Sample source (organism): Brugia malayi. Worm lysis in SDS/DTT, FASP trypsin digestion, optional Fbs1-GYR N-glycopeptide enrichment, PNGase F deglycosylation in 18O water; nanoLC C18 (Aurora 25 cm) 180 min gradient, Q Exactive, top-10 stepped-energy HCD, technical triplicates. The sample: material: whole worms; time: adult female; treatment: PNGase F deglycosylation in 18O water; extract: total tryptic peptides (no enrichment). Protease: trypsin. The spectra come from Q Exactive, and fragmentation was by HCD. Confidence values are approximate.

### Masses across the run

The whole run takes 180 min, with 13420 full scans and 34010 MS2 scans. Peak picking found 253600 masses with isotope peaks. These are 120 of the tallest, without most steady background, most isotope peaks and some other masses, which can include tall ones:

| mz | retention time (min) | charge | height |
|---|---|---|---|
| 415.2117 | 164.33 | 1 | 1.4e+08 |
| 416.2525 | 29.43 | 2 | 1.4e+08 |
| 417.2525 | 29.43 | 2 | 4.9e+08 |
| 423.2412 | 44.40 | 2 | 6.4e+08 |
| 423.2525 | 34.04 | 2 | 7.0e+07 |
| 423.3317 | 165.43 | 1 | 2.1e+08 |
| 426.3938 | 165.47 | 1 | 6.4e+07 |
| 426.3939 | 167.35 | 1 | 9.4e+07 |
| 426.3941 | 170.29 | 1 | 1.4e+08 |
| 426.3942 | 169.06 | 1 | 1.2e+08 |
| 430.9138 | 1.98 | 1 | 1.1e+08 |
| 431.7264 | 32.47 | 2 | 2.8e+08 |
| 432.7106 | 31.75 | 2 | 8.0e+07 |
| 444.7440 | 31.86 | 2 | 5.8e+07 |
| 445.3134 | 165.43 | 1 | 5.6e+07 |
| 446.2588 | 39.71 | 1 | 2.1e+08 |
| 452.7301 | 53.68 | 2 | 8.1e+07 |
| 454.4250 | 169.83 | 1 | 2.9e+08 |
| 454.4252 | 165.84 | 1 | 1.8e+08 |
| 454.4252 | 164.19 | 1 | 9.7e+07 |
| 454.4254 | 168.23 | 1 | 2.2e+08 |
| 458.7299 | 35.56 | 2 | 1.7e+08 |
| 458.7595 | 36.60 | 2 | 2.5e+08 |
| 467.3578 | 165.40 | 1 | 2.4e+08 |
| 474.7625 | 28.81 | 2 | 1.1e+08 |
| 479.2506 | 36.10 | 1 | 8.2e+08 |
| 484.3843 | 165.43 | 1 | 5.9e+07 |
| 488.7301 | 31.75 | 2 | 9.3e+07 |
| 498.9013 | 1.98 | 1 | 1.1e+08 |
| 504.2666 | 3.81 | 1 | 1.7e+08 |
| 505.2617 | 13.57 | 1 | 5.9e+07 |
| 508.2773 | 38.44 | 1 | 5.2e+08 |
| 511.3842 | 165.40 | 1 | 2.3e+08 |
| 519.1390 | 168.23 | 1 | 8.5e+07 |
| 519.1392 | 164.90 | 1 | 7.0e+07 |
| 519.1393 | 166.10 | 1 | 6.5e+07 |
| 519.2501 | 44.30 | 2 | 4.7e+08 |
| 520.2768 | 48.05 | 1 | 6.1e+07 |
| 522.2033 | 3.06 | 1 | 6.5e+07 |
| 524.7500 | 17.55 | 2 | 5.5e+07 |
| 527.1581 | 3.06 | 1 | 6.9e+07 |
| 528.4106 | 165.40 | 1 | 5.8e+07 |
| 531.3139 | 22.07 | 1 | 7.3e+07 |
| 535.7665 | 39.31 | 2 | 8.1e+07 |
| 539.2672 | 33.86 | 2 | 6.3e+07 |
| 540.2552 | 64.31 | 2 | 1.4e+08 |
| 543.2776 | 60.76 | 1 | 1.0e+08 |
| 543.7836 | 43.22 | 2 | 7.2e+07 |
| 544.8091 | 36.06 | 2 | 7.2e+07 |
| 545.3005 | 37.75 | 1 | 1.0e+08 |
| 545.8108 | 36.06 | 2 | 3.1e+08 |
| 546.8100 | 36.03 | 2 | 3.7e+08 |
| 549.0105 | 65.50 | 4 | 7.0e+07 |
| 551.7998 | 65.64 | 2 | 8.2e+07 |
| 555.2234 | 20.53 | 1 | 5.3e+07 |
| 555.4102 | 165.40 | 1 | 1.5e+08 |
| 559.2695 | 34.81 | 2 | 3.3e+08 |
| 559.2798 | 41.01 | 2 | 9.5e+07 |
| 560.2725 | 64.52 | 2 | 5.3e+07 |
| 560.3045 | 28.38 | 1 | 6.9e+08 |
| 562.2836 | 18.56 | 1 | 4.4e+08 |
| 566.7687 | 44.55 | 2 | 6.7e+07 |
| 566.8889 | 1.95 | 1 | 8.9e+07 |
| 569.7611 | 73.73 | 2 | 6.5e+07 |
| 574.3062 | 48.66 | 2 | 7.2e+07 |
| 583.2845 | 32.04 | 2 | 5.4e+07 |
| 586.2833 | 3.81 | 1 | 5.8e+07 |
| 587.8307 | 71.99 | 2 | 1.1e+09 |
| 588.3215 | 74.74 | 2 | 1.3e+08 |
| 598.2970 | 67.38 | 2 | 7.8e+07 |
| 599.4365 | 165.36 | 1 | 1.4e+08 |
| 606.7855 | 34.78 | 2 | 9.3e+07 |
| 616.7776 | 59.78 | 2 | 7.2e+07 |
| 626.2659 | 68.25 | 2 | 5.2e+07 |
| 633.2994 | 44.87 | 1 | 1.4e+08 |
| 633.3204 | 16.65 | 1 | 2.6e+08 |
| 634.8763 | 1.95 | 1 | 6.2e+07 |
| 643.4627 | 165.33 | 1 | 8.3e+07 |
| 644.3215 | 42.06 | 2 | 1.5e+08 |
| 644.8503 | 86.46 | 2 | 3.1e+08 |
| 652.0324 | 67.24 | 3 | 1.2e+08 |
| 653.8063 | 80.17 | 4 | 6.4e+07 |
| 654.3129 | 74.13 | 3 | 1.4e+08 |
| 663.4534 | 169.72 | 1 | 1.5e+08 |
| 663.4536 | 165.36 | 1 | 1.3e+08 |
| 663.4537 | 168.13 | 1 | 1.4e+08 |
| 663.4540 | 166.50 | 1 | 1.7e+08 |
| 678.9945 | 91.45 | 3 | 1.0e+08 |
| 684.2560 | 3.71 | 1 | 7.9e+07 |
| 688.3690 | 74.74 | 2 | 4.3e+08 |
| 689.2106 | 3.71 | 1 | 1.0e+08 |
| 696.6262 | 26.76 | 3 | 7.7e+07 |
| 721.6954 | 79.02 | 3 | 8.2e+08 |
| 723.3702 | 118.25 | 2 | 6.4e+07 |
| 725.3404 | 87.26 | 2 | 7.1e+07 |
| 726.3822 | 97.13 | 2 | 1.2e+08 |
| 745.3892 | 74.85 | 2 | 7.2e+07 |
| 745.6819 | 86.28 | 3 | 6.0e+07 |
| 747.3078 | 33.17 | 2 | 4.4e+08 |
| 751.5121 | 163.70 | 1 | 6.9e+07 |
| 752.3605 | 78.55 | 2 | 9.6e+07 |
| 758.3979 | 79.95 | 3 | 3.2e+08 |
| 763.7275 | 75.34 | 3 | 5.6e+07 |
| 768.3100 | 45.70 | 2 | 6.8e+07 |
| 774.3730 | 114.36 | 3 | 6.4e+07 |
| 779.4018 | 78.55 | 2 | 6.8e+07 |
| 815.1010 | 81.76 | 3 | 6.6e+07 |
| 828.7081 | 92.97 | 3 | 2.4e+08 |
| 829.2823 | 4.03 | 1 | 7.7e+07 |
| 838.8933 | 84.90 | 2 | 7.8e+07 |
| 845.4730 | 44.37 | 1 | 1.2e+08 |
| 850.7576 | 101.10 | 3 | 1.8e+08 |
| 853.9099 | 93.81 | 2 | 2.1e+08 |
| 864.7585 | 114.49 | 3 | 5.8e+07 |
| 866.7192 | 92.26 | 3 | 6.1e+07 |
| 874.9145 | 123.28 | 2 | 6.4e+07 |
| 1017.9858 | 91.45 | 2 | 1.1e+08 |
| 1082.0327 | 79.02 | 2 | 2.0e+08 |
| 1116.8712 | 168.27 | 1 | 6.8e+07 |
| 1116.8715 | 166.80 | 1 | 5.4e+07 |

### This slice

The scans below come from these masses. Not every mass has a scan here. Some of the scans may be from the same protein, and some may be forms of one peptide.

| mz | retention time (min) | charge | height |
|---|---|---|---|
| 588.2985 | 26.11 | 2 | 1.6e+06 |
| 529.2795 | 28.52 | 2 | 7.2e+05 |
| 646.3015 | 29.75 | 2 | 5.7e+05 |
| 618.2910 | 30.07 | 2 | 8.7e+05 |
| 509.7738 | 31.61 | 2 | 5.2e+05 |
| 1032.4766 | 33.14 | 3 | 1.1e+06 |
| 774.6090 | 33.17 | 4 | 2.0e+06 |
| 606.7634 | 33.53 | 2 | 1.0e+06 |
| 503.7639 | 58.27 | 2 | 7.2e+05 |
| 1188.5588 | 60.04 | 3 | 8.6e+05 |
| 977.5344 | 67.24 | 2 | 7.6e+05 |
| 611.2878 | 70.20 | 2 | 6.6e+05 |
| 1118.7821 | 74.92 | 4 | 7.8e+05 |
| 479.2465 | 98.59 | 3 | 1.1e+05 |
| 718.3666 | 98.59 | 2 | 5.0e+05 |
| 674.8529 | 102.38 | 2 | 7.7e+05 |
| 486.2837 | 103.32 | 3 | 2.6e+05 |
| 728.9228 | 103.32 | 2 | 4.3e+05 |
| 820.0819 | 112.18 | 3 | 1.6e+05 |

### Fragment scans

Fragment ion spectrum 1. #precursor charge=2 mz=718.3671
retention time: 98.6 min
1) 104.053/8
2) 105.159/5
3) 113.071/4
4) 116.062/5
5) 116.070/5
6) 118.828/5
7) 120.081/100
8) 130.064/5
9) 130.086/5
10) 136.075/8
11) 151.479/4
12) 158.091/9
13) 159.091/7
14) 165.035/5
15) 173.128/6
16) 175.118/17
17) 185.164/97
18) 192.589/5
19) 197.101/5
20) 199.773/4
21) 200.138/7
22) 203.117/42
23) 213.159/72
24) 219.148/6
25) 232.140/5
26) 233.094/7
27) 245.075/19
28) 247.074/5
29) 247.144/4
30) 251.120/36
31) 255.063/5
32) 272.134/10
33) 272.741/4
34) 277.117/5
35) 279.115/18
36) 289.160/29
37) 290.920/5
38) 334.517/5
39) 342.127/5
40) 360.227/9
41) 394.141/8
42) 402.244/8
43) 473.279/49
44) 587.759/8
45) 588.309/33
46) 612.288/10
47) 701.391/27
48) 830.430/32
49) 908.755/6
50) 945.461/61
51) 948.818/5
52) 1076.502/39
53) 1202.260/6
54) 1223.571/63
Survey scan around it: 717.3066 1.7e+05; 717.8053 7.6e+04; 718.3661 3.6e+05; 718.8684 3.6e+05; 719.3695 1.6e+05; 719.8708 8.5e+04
Best hit: IVFMDEIDAIGGR
Certainty: confident, 99%
Protein: BMA-RPT-4 (bma-rpt-4, A0A0K0JAR2)
Peak labels: immonium F at 120.081, a2 at 185.164, b2 at 213.159, y11 at 1223.571, y9 at 945.461, y5 at 473.279, y10 at 1076.502, FM-CO internal at 251.120, y6 at 588.309, y8 at 830.430, y3 at 289.160, y7 at 701.391, DE internal at 245.075, FM internal at 279.115, y1 at 175.118, y11 2+ at 612.288, y3-NH3 at 272.134, y1-NH3 at 158.091, b3 at 360.227, immonium M at 104.053, y4 at 402.244, FMD internal at 394.141, VF-CO internal at 219.148, y2 at 232.140, MD internal at 247.074, VF internal at 247.144

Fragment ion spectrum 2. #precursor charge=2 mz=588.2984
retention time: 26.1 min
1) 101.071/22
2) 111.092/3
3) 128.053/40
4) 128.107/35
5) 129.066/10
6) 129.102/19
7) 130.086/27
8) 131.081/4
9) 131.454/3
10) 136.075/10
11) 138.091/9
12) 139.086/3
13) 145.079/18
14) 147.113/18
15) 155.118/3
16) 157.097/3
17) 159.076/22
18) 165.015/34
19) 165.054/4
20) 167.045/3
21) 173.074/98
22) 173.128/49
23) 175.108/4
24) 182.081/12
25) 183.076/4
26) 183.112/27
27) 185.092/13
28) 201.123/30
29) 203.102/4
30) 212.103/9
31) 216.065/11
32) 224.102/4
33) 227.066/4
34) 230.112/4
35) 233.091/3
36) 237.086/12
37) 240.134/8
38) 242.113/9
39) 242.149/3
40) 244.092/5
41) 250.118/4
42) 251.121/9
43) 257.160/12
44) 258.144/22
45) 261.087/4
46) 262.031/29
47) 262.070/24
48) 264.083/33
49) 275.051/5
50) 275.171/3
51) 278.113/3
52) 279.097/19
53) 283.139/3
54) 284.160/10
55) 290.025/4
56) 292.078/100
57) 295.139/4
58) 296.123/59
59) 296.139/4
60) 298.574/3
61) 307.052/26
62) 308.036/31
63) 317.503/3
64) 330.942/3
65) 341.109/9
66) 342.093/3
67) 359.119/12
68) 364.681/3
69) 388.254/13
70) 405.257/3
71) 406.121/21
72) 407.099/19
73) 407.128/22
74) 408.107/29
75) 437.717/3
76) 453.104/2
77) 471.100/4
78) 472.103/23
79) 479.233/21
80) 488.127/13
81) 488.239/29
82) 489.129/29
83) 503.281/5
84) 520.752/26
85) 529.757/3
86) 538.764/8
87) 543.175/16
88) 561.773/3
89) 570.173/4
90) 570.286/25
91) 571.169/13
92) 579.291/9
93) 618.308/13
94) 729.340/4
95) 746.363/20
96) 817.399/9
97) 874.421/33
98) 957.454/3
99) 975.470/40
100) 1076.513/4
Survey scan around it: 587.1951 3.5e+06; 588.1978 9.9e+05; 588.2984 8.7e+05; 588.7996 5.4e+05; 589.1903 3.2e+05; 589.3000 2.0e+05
Best hit: VTTGAQDDLQK
Certainty: confident, 99%
Protein: BMA-SPG-7, isoform d (bma-spg-7, A0A0I9NBH9)
Peak labels: a2 at 173.128, y9 at 975.470, y8 at 874.421, b2 at 201.123, y9 2+ at 488.239, y1-NH3 at 130.086, b2-H2O at 183.112, immonium Q at 101.071, y2-NH3 at 258.144, y9-H2O 2+ at 479.233, y6 at 746.363, y1-H2O at 129.102, y1 at 147.113, y5 at 618.308, y3 at 388.254, QDD internal at 359.119, y2-H2O at 257.160, b3-H2O at 284.160, precursor-H2O 2+ at 579.291, TGA-H2O internal at 212.103, y7 at 817.399, y10 2+ at 538.764, y4 at 503.281, y6-NH3 at 729.340, TGA internal at 230.112, y10 at 1076.513, y9-H2O at 957.454, y2 at 275.171, y10-H2O 2+ at 529.757, y8 2+ at 437.717, y6-H2O 2+ at 364.681

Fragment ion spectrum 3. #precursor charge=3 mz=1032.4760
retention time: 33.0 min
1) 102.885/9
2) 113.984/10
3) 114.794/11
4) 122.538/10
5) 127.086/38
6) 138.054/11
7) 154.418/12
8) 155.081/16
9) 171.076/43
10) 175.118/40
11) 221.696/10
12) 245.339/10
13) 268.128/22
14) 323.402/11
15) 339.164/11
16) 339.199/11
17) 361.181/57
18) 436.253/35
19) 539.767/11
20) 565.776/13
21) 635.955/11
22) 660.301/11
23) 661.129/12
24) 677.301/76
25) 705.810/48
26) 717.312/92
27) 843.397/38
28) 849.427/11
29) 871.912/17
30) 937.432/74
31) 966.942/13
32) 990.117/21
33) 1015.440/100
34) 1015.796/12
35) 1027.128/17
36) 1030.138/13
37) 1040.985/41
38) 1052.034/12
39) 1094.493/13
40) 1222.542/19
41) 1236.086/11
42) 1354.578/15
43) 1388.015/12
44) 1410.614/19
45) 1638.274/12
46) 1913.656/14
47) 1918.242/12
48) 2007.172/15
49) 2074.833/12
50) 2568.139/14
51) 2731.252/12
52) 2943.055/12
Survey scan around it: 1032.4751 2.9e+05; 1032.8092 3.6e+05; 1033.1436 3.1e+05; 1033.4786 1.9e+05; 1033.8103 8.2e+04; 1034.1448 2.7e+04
Best hit: AGPP[+15.9949]GRP[+15.9949]GNSGNAGPP[+15.9949]GPVGP[+15.9949]PGAP[+15.9949]GQP[+15.9949]GADGER
Certainty: unlikely, 20%
Competing matches: AGP[+15.9949]PGRP[+15.9949]GNSGNAGPP[+15.9949]GPVGPP[+15.9949]GAP[+15.9949]GQP[+15.9949]GADGER, unlikely, 20%; something unlisted, possible, 60%
The site of the modification is ambiguous.
Protein: BMA-COL-109, isoform c (Bma-col-109, A0A0K0JN33), if the peptide is right
Peak labels (top candidate): y10 at 1015.440, y7 at 717.312, y14 2+ at 677.301, y20 2+ at 937.432, y3 at 361.181, y15 2+ at 705.810, P[+15.9949]G internal at 171.076, b24 2+ at 1040.985, y1 at 175.118, GP-CO internal at 127.086, b19 2+ at 843.397, GPP[+15.9949] internal at 268.128, b14 at 1222.542, y15 at 1410.614, b20 2+ at 871.912, GP internal at 155.081, b12 at 1094.493, b4 at 339.164, b15 2+ at 660.301

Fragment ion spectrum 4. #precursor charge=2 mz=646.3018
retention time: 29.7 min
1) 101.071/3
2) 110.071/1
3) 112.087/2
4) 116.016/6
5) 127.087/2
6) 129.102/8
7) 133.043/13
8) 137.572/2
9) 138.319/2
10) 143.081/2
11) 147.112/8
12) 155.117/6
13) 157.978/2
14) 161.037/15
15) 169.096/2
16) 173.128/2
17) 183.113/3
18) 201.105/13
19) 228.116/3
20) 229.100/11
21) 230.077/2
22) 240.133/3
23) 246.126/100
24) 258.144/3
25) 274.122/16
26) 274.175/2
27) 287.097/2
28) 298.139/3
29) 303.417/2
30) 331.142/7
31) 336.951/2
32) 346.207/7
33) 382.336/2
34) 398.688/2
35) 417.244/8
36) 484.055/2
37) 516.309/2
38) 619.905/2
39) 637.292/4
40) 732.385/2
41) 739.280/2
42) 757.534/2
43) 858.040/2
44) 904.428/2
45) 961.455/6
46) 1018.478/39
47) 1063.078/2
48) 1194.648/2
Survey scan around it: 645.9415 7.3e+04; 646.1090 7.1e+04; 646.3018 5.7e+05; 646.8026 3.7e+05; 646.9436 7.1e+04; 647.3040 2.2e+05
Best hit: C[+57.0215]IGGGDDTVAAQK
Certainty: confident, 99%
Protein: Bm6366, isoform a (bma-glrx-10, A0A0H5S0A5)
Peak labels: a2 at 246.126, y11 at 1018.478, b2 at 274.122, a1 at 133.043, y1-H2O at 129.102, y1 at 147.112, y4 at 417.244, y3 at 346.207, b3 at 331.142, y10 at 961.455, precursor-H2O 2+ at 637.292, y2-NH3 at 258.144, immonium Q at 101.071, y5 at 516.309, GGGD internal at 287.097, y9 at 904.428, y7 at 732.385, AA internal at 143.081, GGD internal at 230.077

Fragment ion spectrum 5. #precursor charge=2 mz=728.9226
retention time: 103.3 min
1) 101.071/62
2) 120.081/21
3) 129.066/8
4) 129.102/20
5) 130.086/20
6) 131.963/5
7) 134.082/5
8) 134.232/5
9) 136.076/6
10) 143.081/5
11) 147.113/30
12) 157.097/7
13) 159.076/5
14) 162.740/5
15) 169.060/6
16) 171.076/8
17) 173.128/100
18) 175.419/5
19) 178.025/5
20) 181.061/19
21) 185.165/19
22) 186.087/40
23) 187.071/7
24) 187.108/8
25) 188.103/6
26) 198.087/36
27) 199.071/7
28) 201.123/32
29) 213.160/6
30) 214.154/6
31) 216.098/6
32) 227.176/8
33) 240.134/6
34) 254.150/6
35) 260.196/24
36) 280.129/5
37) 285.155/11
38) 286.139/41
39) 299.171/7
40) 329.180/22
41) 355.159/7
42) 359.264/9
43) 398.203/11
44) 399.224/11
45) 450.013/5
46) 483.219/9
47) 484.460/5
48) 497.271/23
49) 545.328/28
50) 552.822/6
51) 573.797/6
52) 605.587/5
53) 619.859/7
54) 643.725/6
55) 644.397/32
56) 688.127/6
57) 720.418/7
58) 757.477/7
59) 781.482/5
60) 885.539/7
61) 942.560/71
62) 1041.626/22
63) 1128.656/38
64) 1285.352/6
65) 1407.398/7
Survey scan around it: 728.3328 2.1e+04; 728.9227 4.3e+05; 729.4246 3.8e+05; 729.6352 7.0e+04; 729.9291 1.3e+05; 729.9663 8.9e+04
Best hit: SLQSVGQIVGEVLK
Certainty: confident, 99%
Protein: BMA-RPT-4 (bma-rpt-4, A0A0K0JAR2)
Peak labels: a2 at 173.128, y9 at 942.560, immonium Q at 101.071, VGE internal at 286.139, GQ internal at 186.087, y11 at 1128.656, QS-H2O internal at 198.087, y6 at 644.397, b2 at 201.123, y1 at 147.113, y5 at 545.328, y2 at 260.196, b5-H2O at 497.271, b3 at 329.180, y10 at 1041.626, y1-H2O at 129.102, y1-NH3 at 130.086, IV-CO internal at 185.165, IVGE internal at 399.224, VGQ internal at 285.155, b4-H2O at 398.203, y3 at 359.264, SV internal at 187.108, GQI internal at 299.171, y7 at 757.477, y12-H2O 2+ at 619.859, y8 at 885.539, GE internal at 187.071, VG internal at 157.097, QS-CO internal at 188.103, GE-H2O internal at 169.060, IV internal at 213.160, QS internal at 216.098, GE-CO internal at 159.076

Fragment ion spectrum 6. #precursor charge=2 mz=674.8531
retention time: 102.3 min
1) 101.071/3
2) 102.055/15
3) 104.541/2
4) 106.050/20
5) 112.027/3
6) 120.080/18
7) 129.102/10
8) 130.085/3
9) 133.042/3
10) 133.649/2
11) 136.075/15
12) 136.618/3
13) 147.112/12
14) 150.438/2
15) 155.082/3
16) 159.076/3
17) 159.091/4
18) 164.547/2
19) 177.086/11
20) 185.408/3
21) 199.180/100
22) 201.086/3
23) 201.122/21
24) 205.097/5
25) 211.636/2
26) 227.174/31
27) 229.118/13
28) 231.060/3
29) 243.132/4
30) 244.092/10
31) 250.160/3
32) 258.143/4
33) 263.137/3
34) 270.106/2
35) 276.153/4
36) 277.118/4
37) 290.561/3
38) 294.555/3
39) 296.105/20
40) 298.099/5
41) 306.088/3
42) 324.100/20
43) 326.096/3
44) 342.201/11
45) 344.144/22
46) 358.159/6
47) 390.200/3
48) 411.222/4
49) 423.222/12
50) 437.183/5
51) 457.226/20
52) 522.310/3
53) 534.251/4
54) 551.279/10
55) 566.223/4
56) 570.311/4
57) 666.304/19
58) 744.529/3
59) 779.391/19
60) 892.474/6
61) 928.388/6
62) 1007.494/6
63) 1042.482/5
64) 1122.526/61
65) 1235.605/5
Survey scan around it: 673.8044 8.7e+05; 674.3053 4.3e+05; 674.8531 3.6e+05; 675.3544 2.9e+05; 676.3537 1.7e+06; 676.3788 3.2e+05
Best hit: LIDDLLDQFEK
Certainty: confident, 99%
Protein: BMA-SPG-7, isoform d (bma-spg-7, A0A0I9NBH9)
Peak labels: a2 at 199.180, y9 at 1122.526, b2 at 227.174, IDD internal at 344.144, ID-CO internal at 201.122, b4 at 457.226, y5 at 666.304, y6 at 779.391, immonium F at 120.080, immonium E at 102.055, ID internal at 229.118, y3 at 423.222, y1 at 147.112, b3 at 342.201, DQ internal at 244.092, y1-H2O at 129.102, y4 at 551.279, y8 at 1007.494, y7 at 892.474, y10 at 1235.605, y4-NH3 at 534.251, b5 at 570.311, y2 at 276.153, FE internal at 277.118, y2-H2O at 258.143, y1-NH3 at 130.085, y6 2+ at 390.200, immonium Q at 101.071, DD internal at 231.060

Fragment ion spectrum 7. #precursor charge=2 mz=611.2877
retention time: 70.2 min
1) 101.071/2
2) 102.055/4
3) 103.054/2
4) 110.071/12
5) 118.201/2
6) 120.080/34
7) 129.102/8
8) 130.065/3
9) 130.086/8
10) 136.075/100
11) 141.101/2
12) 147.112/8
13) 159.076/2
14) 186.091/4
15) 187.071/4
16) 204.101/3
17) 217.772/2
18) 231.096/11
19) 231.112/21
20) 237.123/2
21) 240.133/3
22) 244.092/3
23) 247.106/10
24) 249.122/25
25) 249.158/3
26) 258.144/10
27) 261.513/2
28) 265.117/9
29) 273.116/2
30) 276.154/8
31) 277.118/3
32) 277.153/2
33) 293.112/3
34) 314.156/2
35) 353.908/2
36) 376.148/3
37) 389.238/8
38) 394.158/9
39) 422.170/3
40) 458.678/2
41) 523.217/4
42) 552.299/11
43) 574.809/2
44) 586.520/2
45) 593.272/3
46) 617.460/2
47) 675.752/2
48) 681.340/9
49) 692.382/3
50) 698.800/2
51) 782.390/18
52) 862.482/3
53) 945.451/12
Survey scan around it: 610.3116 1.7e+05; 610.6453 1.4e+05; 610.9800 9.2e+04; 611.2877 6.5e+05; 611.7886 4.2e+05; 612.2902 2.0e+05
Best hit: EFYTEYLEK
Certainty: confident, 99%
Protein: BMA-SPG-7, isoform d (bma-spg-7, A0A0I9NBH9)
Peak labels: immonium Y at 136.075, immonium F at 120.080, a2 at 249.122, y6 at 782.390, y7 at 945.451, y4 at 552.299, TE internal at 231.096, y2-H2O at 258.144, YT-H2O internal at 247.106, YTE internal at 394.158, y5 at 681.340, YT internal at 265.117, y2 at 276.154, y1 at 147.112, y1-NH3 at 130.086, y1-H2O at 129.102, y3 at 389.238, b4-H2O at 523.217, a1 at 102.055, b3-H2O at 422.170, YL-CO internal at 249.158, b2 at 277.118, EY internal at 293.112, YTE-H2O internal at 376.148, YL internal at 277.153, YT-CO internal at 237.123

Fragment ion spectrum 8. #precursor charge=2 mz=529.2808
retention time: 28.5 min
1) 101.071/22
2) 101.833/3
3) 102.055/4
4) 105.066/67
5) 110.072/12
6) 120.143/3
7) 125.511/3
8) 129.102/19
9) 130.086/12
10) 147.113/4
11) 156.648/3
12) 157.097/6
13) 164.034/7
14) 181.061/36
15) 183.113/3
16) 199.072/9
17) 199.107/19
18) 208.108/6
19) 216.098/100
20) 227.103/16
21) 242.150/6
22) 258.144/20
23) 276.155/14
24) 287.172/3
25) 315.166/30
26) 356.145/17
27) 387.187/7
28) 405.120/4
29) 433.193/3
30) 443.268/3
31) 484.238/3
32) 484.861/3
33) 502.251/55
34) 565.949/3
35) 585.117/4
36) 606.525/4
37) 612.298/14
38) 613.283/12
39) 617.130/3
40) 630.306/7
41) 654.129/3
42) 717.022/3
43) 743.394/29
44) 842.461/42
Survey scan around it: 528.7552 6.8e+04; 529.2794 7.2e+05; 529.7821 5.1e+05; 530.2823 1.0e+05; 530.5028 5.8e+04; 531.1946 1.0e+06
Best hit: SQVLQPEEK
Certainty: confident, 99%
Protein: BMA-SPG-7, isoform d (bma-spg-7, A0A0I9NBH9)
Peak labels: b2 at 216.098, y4 at 502.251, y7 at 842.461, b3 at 315.166, y6 at 743.394, immonium Q at 101.071, y2-H2O at 258.144, PE-CO internal at 199.107, y1-H2O at 129.102, PEE internal at 356.145, PE internal at 227.103, y2 at 276.155, y5-H2O at 612.298, y1-NH3 at 130.086, y5-NH3 at 613.283, b2-NH3 at 199.072, y3-H2O at 387.187, y5 at 630.306, LQ internal at 242.150, immonium E at 102.055, y1 at 147.113, y4-H2O at 484.238, a3 at 287.172

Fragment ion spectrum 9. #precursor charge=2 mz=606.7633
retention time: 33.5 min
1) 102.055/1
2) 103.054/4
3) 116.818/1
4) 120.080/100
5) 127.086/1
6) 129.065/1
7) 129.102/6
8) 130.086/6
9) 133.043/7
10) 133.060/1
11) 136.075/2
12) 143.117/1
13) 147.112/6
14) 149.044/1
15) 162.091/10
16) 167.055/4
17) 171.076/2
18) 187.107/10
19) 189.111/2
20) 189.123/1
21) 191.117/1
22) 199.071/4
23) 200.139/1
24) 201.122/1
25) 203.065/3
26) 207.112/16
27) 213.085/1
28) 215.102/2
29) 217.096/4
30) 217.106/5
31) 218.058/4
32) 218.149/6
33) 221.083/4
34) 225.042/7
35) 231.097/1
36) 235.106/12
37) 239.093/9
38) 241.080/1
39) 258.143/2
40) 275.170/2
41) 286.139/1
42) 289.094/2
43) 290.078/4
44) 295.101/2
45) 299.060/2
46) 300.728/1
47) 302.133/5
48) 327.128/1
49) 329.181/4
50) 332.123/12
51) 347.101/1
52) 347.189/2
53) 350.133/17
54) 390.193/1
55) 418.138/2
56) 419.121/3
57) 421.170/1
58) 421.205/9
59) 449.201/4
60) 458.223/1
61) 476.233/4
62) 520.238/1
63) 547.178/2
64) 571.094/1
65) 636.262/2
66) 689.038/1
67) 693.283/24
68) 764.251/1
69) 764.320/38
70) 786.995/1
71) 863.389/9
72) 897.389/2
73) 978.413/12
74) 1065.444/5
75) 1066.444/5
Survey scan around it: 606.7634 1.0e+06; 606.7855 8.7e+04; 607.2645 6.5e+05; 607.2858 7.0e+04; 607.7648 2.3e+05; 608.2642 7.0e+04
Best hit: FSDVAGC[+57.0215]EEAK
Certainty: confident, 99%
Protein: BMA-SPG-7, isoform d (bma-spg-7, A0A0I9NBH9)
Peak labels: immonium F at 120.080, y7 at 764.320, y6 at 693.283, b3 at 350.133, a2 at 207.112, y9 at 978.413, b2 at 235.106, b3-H2O at 332.123, DV-CO internal at 187.107, a4 at 421.205, y8 at 863.389, immonium C(cam) at 133.043, y2 at 218.149, y1-H2O at 129.102, y1-NH3 at 130.086, y1 at 147.112, y10 isotope at 1066.444, SDV internal at 302.133, y10 at 1065.444, y3-H2O at 329.181, y4 at 476.233, b2-H2O at 217.096, GC[+57.0215] internal at 218.058, C[+57.0215]E internal at 290.078, b4 at 449.201, SD internal at 203.065, C[+57.0215]EE internal at 419.121, y3 at 347.189, DV internal at 215.102, AGC[+57.0215] internal at 289.094, y5 at 636.262, AGC[+57.0215]E internal at 418.138, GC[+57.0215]E internal at 347.101, y4-H2O at 458.223, y2-NH3 at 201.122, y2-H2O at 200.139, b5 at 520.238, immonium E at 102.055, DVA internal at 286.139, AG internal at 129.065

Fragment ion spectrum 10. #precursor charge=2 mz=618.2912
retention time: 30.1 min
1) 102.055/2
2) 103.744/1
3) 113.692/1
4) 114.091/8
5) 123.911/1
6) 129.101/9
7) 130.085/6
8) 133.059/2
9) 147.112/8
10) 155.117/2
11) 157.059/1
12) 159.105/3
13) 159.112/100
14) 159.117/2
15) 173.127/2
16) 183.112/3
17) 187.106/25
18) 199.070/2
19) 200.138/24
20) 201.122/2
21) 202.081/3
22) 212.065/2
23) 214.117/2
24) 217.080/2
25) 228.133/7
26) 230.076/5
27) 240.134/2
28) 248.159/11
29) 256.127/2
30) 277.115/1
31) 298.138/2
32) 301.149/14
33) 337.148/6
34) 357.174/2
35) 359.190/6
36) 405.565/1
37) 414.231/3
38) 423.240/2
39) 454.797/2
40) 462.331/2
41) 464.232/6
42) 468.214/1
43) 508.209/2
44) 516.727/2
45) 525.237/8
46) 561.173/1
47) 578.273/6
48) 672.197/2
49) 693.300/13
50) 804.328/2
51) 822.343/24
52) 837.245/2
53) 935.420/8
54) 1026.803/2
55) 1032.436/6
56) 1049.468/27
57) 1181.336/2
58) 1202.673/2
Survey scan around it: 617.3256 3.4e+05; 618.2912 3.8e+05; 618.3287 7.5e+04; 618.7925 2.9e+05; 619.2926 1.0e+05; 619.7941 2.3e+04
Best hit: SVNLEDNSETK
Certainty: confident, 99%
Protein: BMA-SPG-7, isoform d (bma-spg-7, A0A0I9NBH9)
Peak labels: a2 at 159.112, y9 at 1049.468, b2 at 187.106, y7 at 822.343, NL-CO internal at 200.138, b3 at 301.149, y6 at 693.300, y2 at 248.159, y1-H2O at 129.101, y8 at 935.420, y9 2+ at 525.237, y1 at 147.112, NL internal at 228.133, y1-NH3 at 130.085, y9-NH3 at 1032.436, y4 at 464.232, y5 at 578.273, y3-H2O at 359.190, DN internal at 230.076, NS internal at 202.081, b4 at 414.231, immonium E at 102.055, SE-H2O internal at 199.070, y7-H2O at 804.328, y9-NH3 2+ at 516.727, NLE internal at 357.174, VN internal at 214.117, SE internal at 217.080, y8 2+ at 468.214

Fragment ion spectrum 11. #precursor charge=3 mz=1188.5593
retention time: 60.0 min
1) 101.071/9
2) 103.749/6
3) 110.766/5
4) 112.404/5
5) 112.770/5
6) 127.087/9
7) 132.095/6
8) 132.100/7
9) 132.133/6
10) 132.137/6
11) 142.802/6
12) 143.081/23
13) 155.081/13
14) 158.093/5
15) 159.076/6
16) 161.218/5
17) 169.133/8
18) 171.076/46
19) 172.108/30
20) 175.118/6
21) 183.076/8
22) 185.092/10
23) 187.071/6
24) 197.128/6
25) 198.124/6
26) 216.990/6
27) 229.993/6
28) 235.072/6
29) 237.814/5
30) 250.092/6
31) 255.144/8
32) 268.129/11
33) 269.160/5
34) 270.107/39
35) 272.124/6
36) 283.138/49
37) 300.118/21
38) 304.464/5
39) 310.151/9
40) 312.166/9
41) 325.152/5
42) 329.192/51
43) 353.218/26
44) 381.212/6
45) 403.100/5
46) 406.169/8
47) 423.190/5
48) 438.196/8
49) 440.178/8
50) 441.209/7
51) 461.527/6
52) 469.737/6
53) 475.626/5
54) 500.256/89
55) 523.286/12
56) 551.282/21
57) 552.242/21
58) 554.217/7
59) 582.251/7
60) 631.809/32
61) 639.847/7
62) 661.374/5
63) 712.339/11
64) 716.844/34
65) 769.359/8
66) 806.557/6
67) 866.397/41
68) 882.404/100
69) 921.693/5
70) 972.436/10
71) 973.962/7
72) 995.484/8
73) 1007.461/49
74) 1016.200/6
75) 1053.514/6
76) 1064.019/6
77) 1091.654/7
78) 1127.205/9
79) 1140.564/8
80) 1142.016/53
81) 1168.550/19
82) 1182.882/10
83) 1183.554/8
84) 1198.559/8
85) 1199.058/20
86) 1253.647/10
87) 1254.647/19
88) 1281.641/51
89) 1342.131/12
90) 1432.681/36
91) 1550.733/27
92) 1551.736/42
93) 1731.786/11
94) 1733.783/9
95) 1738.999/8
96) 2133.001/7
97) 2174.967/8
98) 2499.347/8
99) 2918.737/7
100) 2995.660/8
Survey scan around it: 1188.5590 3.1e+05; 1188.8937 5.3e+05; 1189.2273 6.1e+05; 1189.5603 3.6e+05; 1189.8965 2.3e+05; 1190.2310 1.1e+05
Best hit: GEP[+15.9949]GRP[+15.9949]ASSTPVLPGDPGQP[+15.9949]GEP[+15.9949]GPP[+15.9949]GLP[+15.9949]GPDGNPGR
Certainty: unlikely, 35%
Competing matches: something unlisted, likely, 65%
Protein: BMA-COL-109, isoform c (Bma-col-109, A0A0K0JN33), if the peptide is right
Peak labels: y9 at 882.404, y5 at 500.256, y24 2+ at 1142.016, b13 at 1281.641, y3 at 329.192, PGQ internal at 283.138, y21 2+ at 1007.461, P[+15.9949]G internal at 171.076, b16 isotope at 1551.736, y18 2+ at 866.397, PGD internal at 270.107, y15 at 1432.681, y15 2+ at 716.844, y13 2+ at 631.809, b16 at 1550.733, P[+15.9949]G-CO internal at 143.081, b3 at 300.118, PGDPGQ internal at 552.242, P[+15.9949]GPP[+15.9949]GL internal at 551.282, y25 2+ isotope at 1199.058, b12 at 1168.550, PG internal at 155.081, P[+15.9949]GP internal at 268.129, y18 at 1731.786, y7 at 712.339, b10 at 972.436, a13 at 1253.647, precursor-NH3 3+ at 1182.882, P[+15.9949]A internal at 185.092, PG-CO internal at 127.087, y3-NH3 at 312.166, immonium Q at 101.071, y25 2+ at 1198.559, P[+15.9949]GPP[+15.9949]G internal at 438.196, P[+15.9949]GPDG internal at 440.178, PV-CO internal at 169.133, a12 at 1140.564, y10 at 995.484, y8 at 769.359, PGQP[+15.9949]GE internal at 582.251, P[+15.9949]GPDGN internal at 554.217, PP[+15.9949]GL internal at 381.212, PV internal at 197.128, b2 at 187.071, y1 at 175.118, a2 at 159.076, a3 at 272.124, GPP[+15.9949]G internal at 325.152, y1-NH3 at 158.093

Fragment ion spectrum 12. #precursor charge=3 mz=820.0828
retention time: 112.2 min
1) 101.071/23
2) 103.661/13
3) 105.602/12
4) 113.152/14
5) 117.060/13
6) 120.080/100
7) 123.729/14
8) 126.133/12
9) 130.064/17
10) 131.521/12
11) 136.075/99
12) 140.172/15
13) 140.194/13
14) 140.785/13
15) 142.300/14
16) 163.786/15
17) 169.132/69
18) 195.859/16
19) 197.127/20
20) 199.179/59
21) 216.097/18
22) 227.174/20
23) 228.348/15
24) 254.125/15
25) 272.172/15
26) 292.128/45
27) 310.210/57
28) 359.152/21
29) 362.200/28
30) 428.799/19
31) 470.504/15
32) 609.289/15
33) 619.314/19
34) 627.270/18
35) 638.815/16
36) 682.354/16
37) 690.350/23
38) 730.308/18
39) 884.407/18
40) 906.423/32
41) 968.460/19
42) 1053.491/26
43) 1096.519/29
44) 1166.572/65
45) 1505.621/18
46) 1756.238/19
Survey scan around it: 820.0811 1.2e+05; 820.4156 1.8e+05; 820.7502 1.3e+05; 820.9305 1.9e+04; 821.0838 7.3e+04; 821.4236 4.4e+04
Best hit: ILFSESQYQPVLFSEAAWNTK
Certainty: probable, 90%
Protein: Actin-like protein 6B, putative (bma-swsn-6, A0A0H5S0H8)
Peak labels: immonium F at 120.080, immonium Y at 136.075, PV-CO internal at 169.132, y10 at 1166.572, a2 at 199.179, PVL internal at 310.210, QY internal at 292.128, y8 at 906.423, b9 at 1096.519, y3 at 362.200, y9 at 1053.491, y6 at 690.350, immonium Q at 101.071, SEAA internal at 359.152, b2 at 227.174, PV internal at 197.127, y5 at 619.314, b8 at 968.460, SQ internal at 216.097

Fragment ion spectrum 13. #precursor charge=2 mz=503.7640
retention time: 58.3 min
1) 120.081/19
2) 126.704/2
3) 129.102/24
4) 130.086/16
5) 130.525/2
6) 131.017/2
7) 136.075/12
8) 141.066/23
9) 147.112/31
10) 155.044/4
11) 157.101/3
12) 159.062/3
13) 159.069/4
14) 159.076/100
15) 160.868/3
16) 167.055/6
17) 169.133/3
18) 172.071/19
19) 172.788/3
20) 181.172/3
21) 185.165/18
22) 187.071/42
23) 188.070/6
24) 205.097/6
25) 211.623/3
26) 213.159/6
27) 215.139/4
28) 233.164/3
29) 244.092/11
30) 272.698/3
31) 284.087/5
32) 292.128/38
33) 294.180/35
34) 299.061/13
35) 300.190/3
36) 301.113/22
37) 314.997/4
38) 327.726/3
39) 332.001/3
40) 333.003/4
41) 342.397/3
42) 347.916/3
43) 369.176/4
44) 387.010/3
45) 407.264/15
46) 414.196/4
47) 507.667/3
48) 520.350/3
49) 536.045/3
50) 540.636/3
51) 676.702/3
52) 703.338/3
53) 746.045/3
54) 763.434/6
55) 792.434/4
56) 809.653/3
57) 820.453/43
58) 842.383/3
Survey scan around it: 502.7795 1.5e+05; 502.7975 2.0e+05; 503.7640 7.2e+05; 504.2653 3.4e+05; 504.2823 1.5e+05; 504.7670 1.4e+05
Best hit: DAGNEIIFK
Certainty: confident, 99%
Protein: BMA-SPG-7, isoform d (bma-spg-7, A0A0I9NBH9)
Peak labels: a2 at 159.076, y7 at 820.453, b2 at 187.071, y2 at 294.180, y1 at 147.112, y1-H2O at 129.102, GNE internal at 301.113, GN internal at 172.071, immonium F at 120.081, y1-NH3 at 130.086, y3 at 407.264, b3 at 244.092, y6 at 763.434, GNEI internal at 414.196, y4 at 520.350

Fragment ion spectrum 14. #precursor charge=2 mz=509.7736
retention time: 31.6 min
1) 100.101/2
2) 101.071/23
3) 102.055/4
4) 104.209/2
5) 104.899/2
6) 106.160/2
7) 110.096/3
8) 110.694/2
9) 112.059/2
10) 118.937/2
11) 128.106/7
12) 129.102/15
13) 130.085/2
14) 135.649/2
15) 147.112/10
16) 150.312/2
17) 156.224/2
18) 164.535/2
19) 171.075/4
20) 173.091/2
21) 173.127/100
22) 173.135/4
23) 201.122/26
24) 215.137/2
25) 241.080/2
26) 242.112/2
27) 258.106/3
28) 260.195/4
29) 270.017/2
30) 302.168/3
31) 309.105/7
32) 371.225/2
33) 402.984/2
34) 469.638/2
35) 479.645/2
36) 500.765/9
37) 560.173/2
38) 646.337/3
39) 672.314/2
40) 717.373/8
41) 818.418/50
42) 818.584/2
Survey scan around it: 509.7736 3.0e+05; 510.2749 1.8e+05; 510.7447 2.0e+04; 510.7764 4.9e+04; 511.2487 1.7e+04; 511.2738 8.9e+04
Best hit: TVTAQEELK
Certainty: probable, 85%
Competing matches: something unlisted, unlikely, 15%
Protein: NADH dehydrogenase [ubiquinone] flavoprotein 1, mitochondrial (Bma-nuo-1, A0A0K0J4J0)
Peak labels: a2 at 173.127, y7 at 818.418, b2 at 201.122, immonium Q at 101.071, y1-H2O at 129.102, y1 at 147.112, precursor-H2O 2+ at 500.765, y6 at 717.373, immonium E at 102.055, y2 at 260.195, y5 at 646.337, b3 at 302.168, QE internal at 258.106, y3-H2O at 371.225, TA internal at 173.091, y1-NH3 at 130.085

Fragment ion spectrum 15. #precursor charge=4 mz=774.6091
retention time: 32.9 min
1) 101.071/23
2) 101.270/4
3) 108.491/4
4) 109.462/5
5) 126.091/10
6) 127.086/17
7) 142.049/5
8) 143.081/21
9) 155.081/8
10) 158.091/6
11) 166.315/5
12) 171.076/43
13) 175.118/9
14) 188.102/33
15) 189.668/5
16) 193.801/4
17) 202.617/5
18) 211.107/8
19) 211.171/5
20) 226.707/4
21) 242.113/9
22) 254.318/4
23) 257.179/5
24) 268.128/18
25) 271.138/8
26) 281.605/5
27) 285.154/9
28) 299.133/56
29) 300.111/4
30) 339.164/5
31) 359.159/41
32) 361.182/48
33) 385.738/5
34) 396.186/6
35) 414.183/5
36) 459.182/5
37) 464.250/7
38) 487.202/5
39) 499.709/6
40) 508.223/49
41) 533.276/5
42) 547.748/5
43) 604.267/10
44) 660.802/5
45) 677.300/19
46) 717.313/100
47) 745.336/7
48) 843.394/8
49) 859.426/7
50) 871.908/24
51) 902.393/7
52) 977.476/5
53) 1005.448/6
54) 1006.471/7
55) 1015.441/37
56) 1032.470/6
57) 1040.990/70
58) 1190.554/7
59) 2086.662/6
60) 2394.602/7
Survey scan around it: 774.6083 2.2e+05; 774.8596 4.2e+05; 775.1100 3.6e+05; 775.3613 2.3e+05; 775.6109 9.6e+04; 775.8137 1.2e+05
Best hit: AGP[+15.9949]PGRP[+15.9949]GNSGNAGPP[+15.9949]GPVGP[+15.9949]PGAP[+15.9949]GQP[+15.9949]GADGER
Certainty: unlikely, 15%
Competing matches: AGP[+15.9949]PGRP[+15.9949]GNSGNAGP[+15.9949]PGPVGPP[+15.9949]GAP[+15.9949]GQP[+15.9949]GADGER, unlikely, 15%; something unlisted, likely, 70%
The site of the modification is ambiguous.
Protein: BMA-COL-109, isoform c (Bma-col-109, A0A0K0JN33), if the peptide is right
Peak labels (top candidate): y7 at 717.313, b24 2+ at 1040.990, P[+15.9949]GQ internal at 299.133, y10 2+ at 508.223, y3 at 361.182, GP[+15.9949] internal at 171.076, y7 2+ at 359.159, y10 at 1015.441, b20 2+ at 871.908, a2 at 101.071, GP[+15.9949]-CO internal at 143.081, y14 2+ at 677.300, GP[+15.9949]P internal at 268.128, PG-CO internal at 127.086, y6 at 604.267, y1 at 175.118, b3 at 242.113, P[+15.9949]P internal at 211.107, PG internal at 155.081, b19 2+ at 843.394, PP[+15.9949]GPV internal at 464.250, y9 at 902.393, b17 2+ at 745.336, y1-NH3 at 158.091, b24-NH3 2+ at 1032.470, b5 at 396.186, y10-NH3 2+ at 499.709, y8-H2O 2+ at 414.183, b4 at 339.164, b12 2+ at 547.748, y4-NH3 at 459.182

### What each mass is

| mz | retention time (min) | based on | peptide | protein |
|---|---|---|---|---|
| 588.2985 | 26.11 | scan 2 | VTTGAQDDLQK | bma-spg-7 |
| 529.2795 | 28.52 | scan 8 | SQVLQPEEK | bma-spg-7 |
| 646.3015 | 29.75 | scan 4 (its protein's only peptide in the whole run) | C[+57.0215]IGGGDDTVAAQK | bma-glrx-10 (rests on one peptide) |
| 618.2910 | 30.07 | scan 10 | SVNLEDNSETK | bma-spg-7 |
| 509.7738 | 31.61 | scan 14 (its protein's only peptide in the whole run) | TVTAQEELK | Bma-nuo-1 (rests on one peptide) |
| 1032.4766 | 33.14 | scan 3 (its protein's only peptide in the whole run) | AGPP[+15.9949]GRP[+15.9949]GNSGNAGPP[+15.9949]GPVGP[+15.9949]PGAP[+15.9949]GQP[+15.9949]GADGER (only a guess) | Bma-col-109, if the peptide is right (rests on one peptide) |
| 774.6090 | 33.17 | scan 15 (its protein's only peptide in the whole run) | AGP[+15.9949]PGRP[+15.9949]GNSGNAGPP[+15.9949]GPVGP[+15.9949]PGAP[+15.9949]GQP[+15.9949]GADGER (only a guess) | Bma-col-109, if the peptide is right (rests on one peptide) |
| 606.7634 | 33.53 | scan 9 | FSDVAGC[+57.0215]EEAK | bma-spg-7 |
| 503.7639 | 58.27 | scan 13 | DAGNEIIFK | bma-spg-7 |
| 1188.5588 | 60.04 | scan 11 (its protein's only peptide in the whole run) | GEP[+15.9949]GRP[+15.9949]ASSTPVLPGDPGQP[+15.9949]GEP[+15.9949]GPP[+15.9949]GLP[+15.9949]GPDGNPGR (only a guess) | Bma-col-109, if the peptide is right (rests on one peptide) |
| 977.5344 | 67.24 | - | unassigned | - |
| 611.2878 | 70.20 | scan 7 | EFYTEYLEK | bma-spg-7 |
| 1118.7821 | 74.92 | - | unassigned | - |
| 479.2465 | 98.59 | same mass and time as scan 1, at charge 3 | IVFMDEIDAIGGR | bma-rpt-4 |
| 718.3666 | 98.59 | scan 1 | IVFMDEIDAIGGR | bma-rpt-4 |
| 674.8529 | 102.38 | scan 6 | LIDDLLDQFEK | bma-spg-7 |
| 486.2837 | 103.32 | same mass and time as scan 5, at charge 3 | SLQSVGQIVGEVLK | bma-rpt-4 |
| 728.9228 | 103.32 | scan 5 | SLQSVGQIVGEVLK | bma-rpt-4 |
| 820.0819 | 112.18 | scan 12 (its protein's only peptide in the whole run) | ILFSESQYQPVLFSEAAWNTK | bma-swsn-6 (rests on one peptide) |

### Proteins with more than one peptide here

- Scans 1 and 5: 2 peptides of BMA-RPT-4 (bma-rpt-4, A0A0K0JAR2). These scans cover residues 57-70 and 237-249 of its 467 residues.
- Scans 2, 6, 7, 8, 9, 10 and 13: 7 peptides of BMA-SPG-7, isoform d (bma-spg-7, A0A0I9NBH9). These scans cover residues 100-110, 188-196, 334-344, 561-569, 586-594, 668-678 and 804-814 of its 828 residues.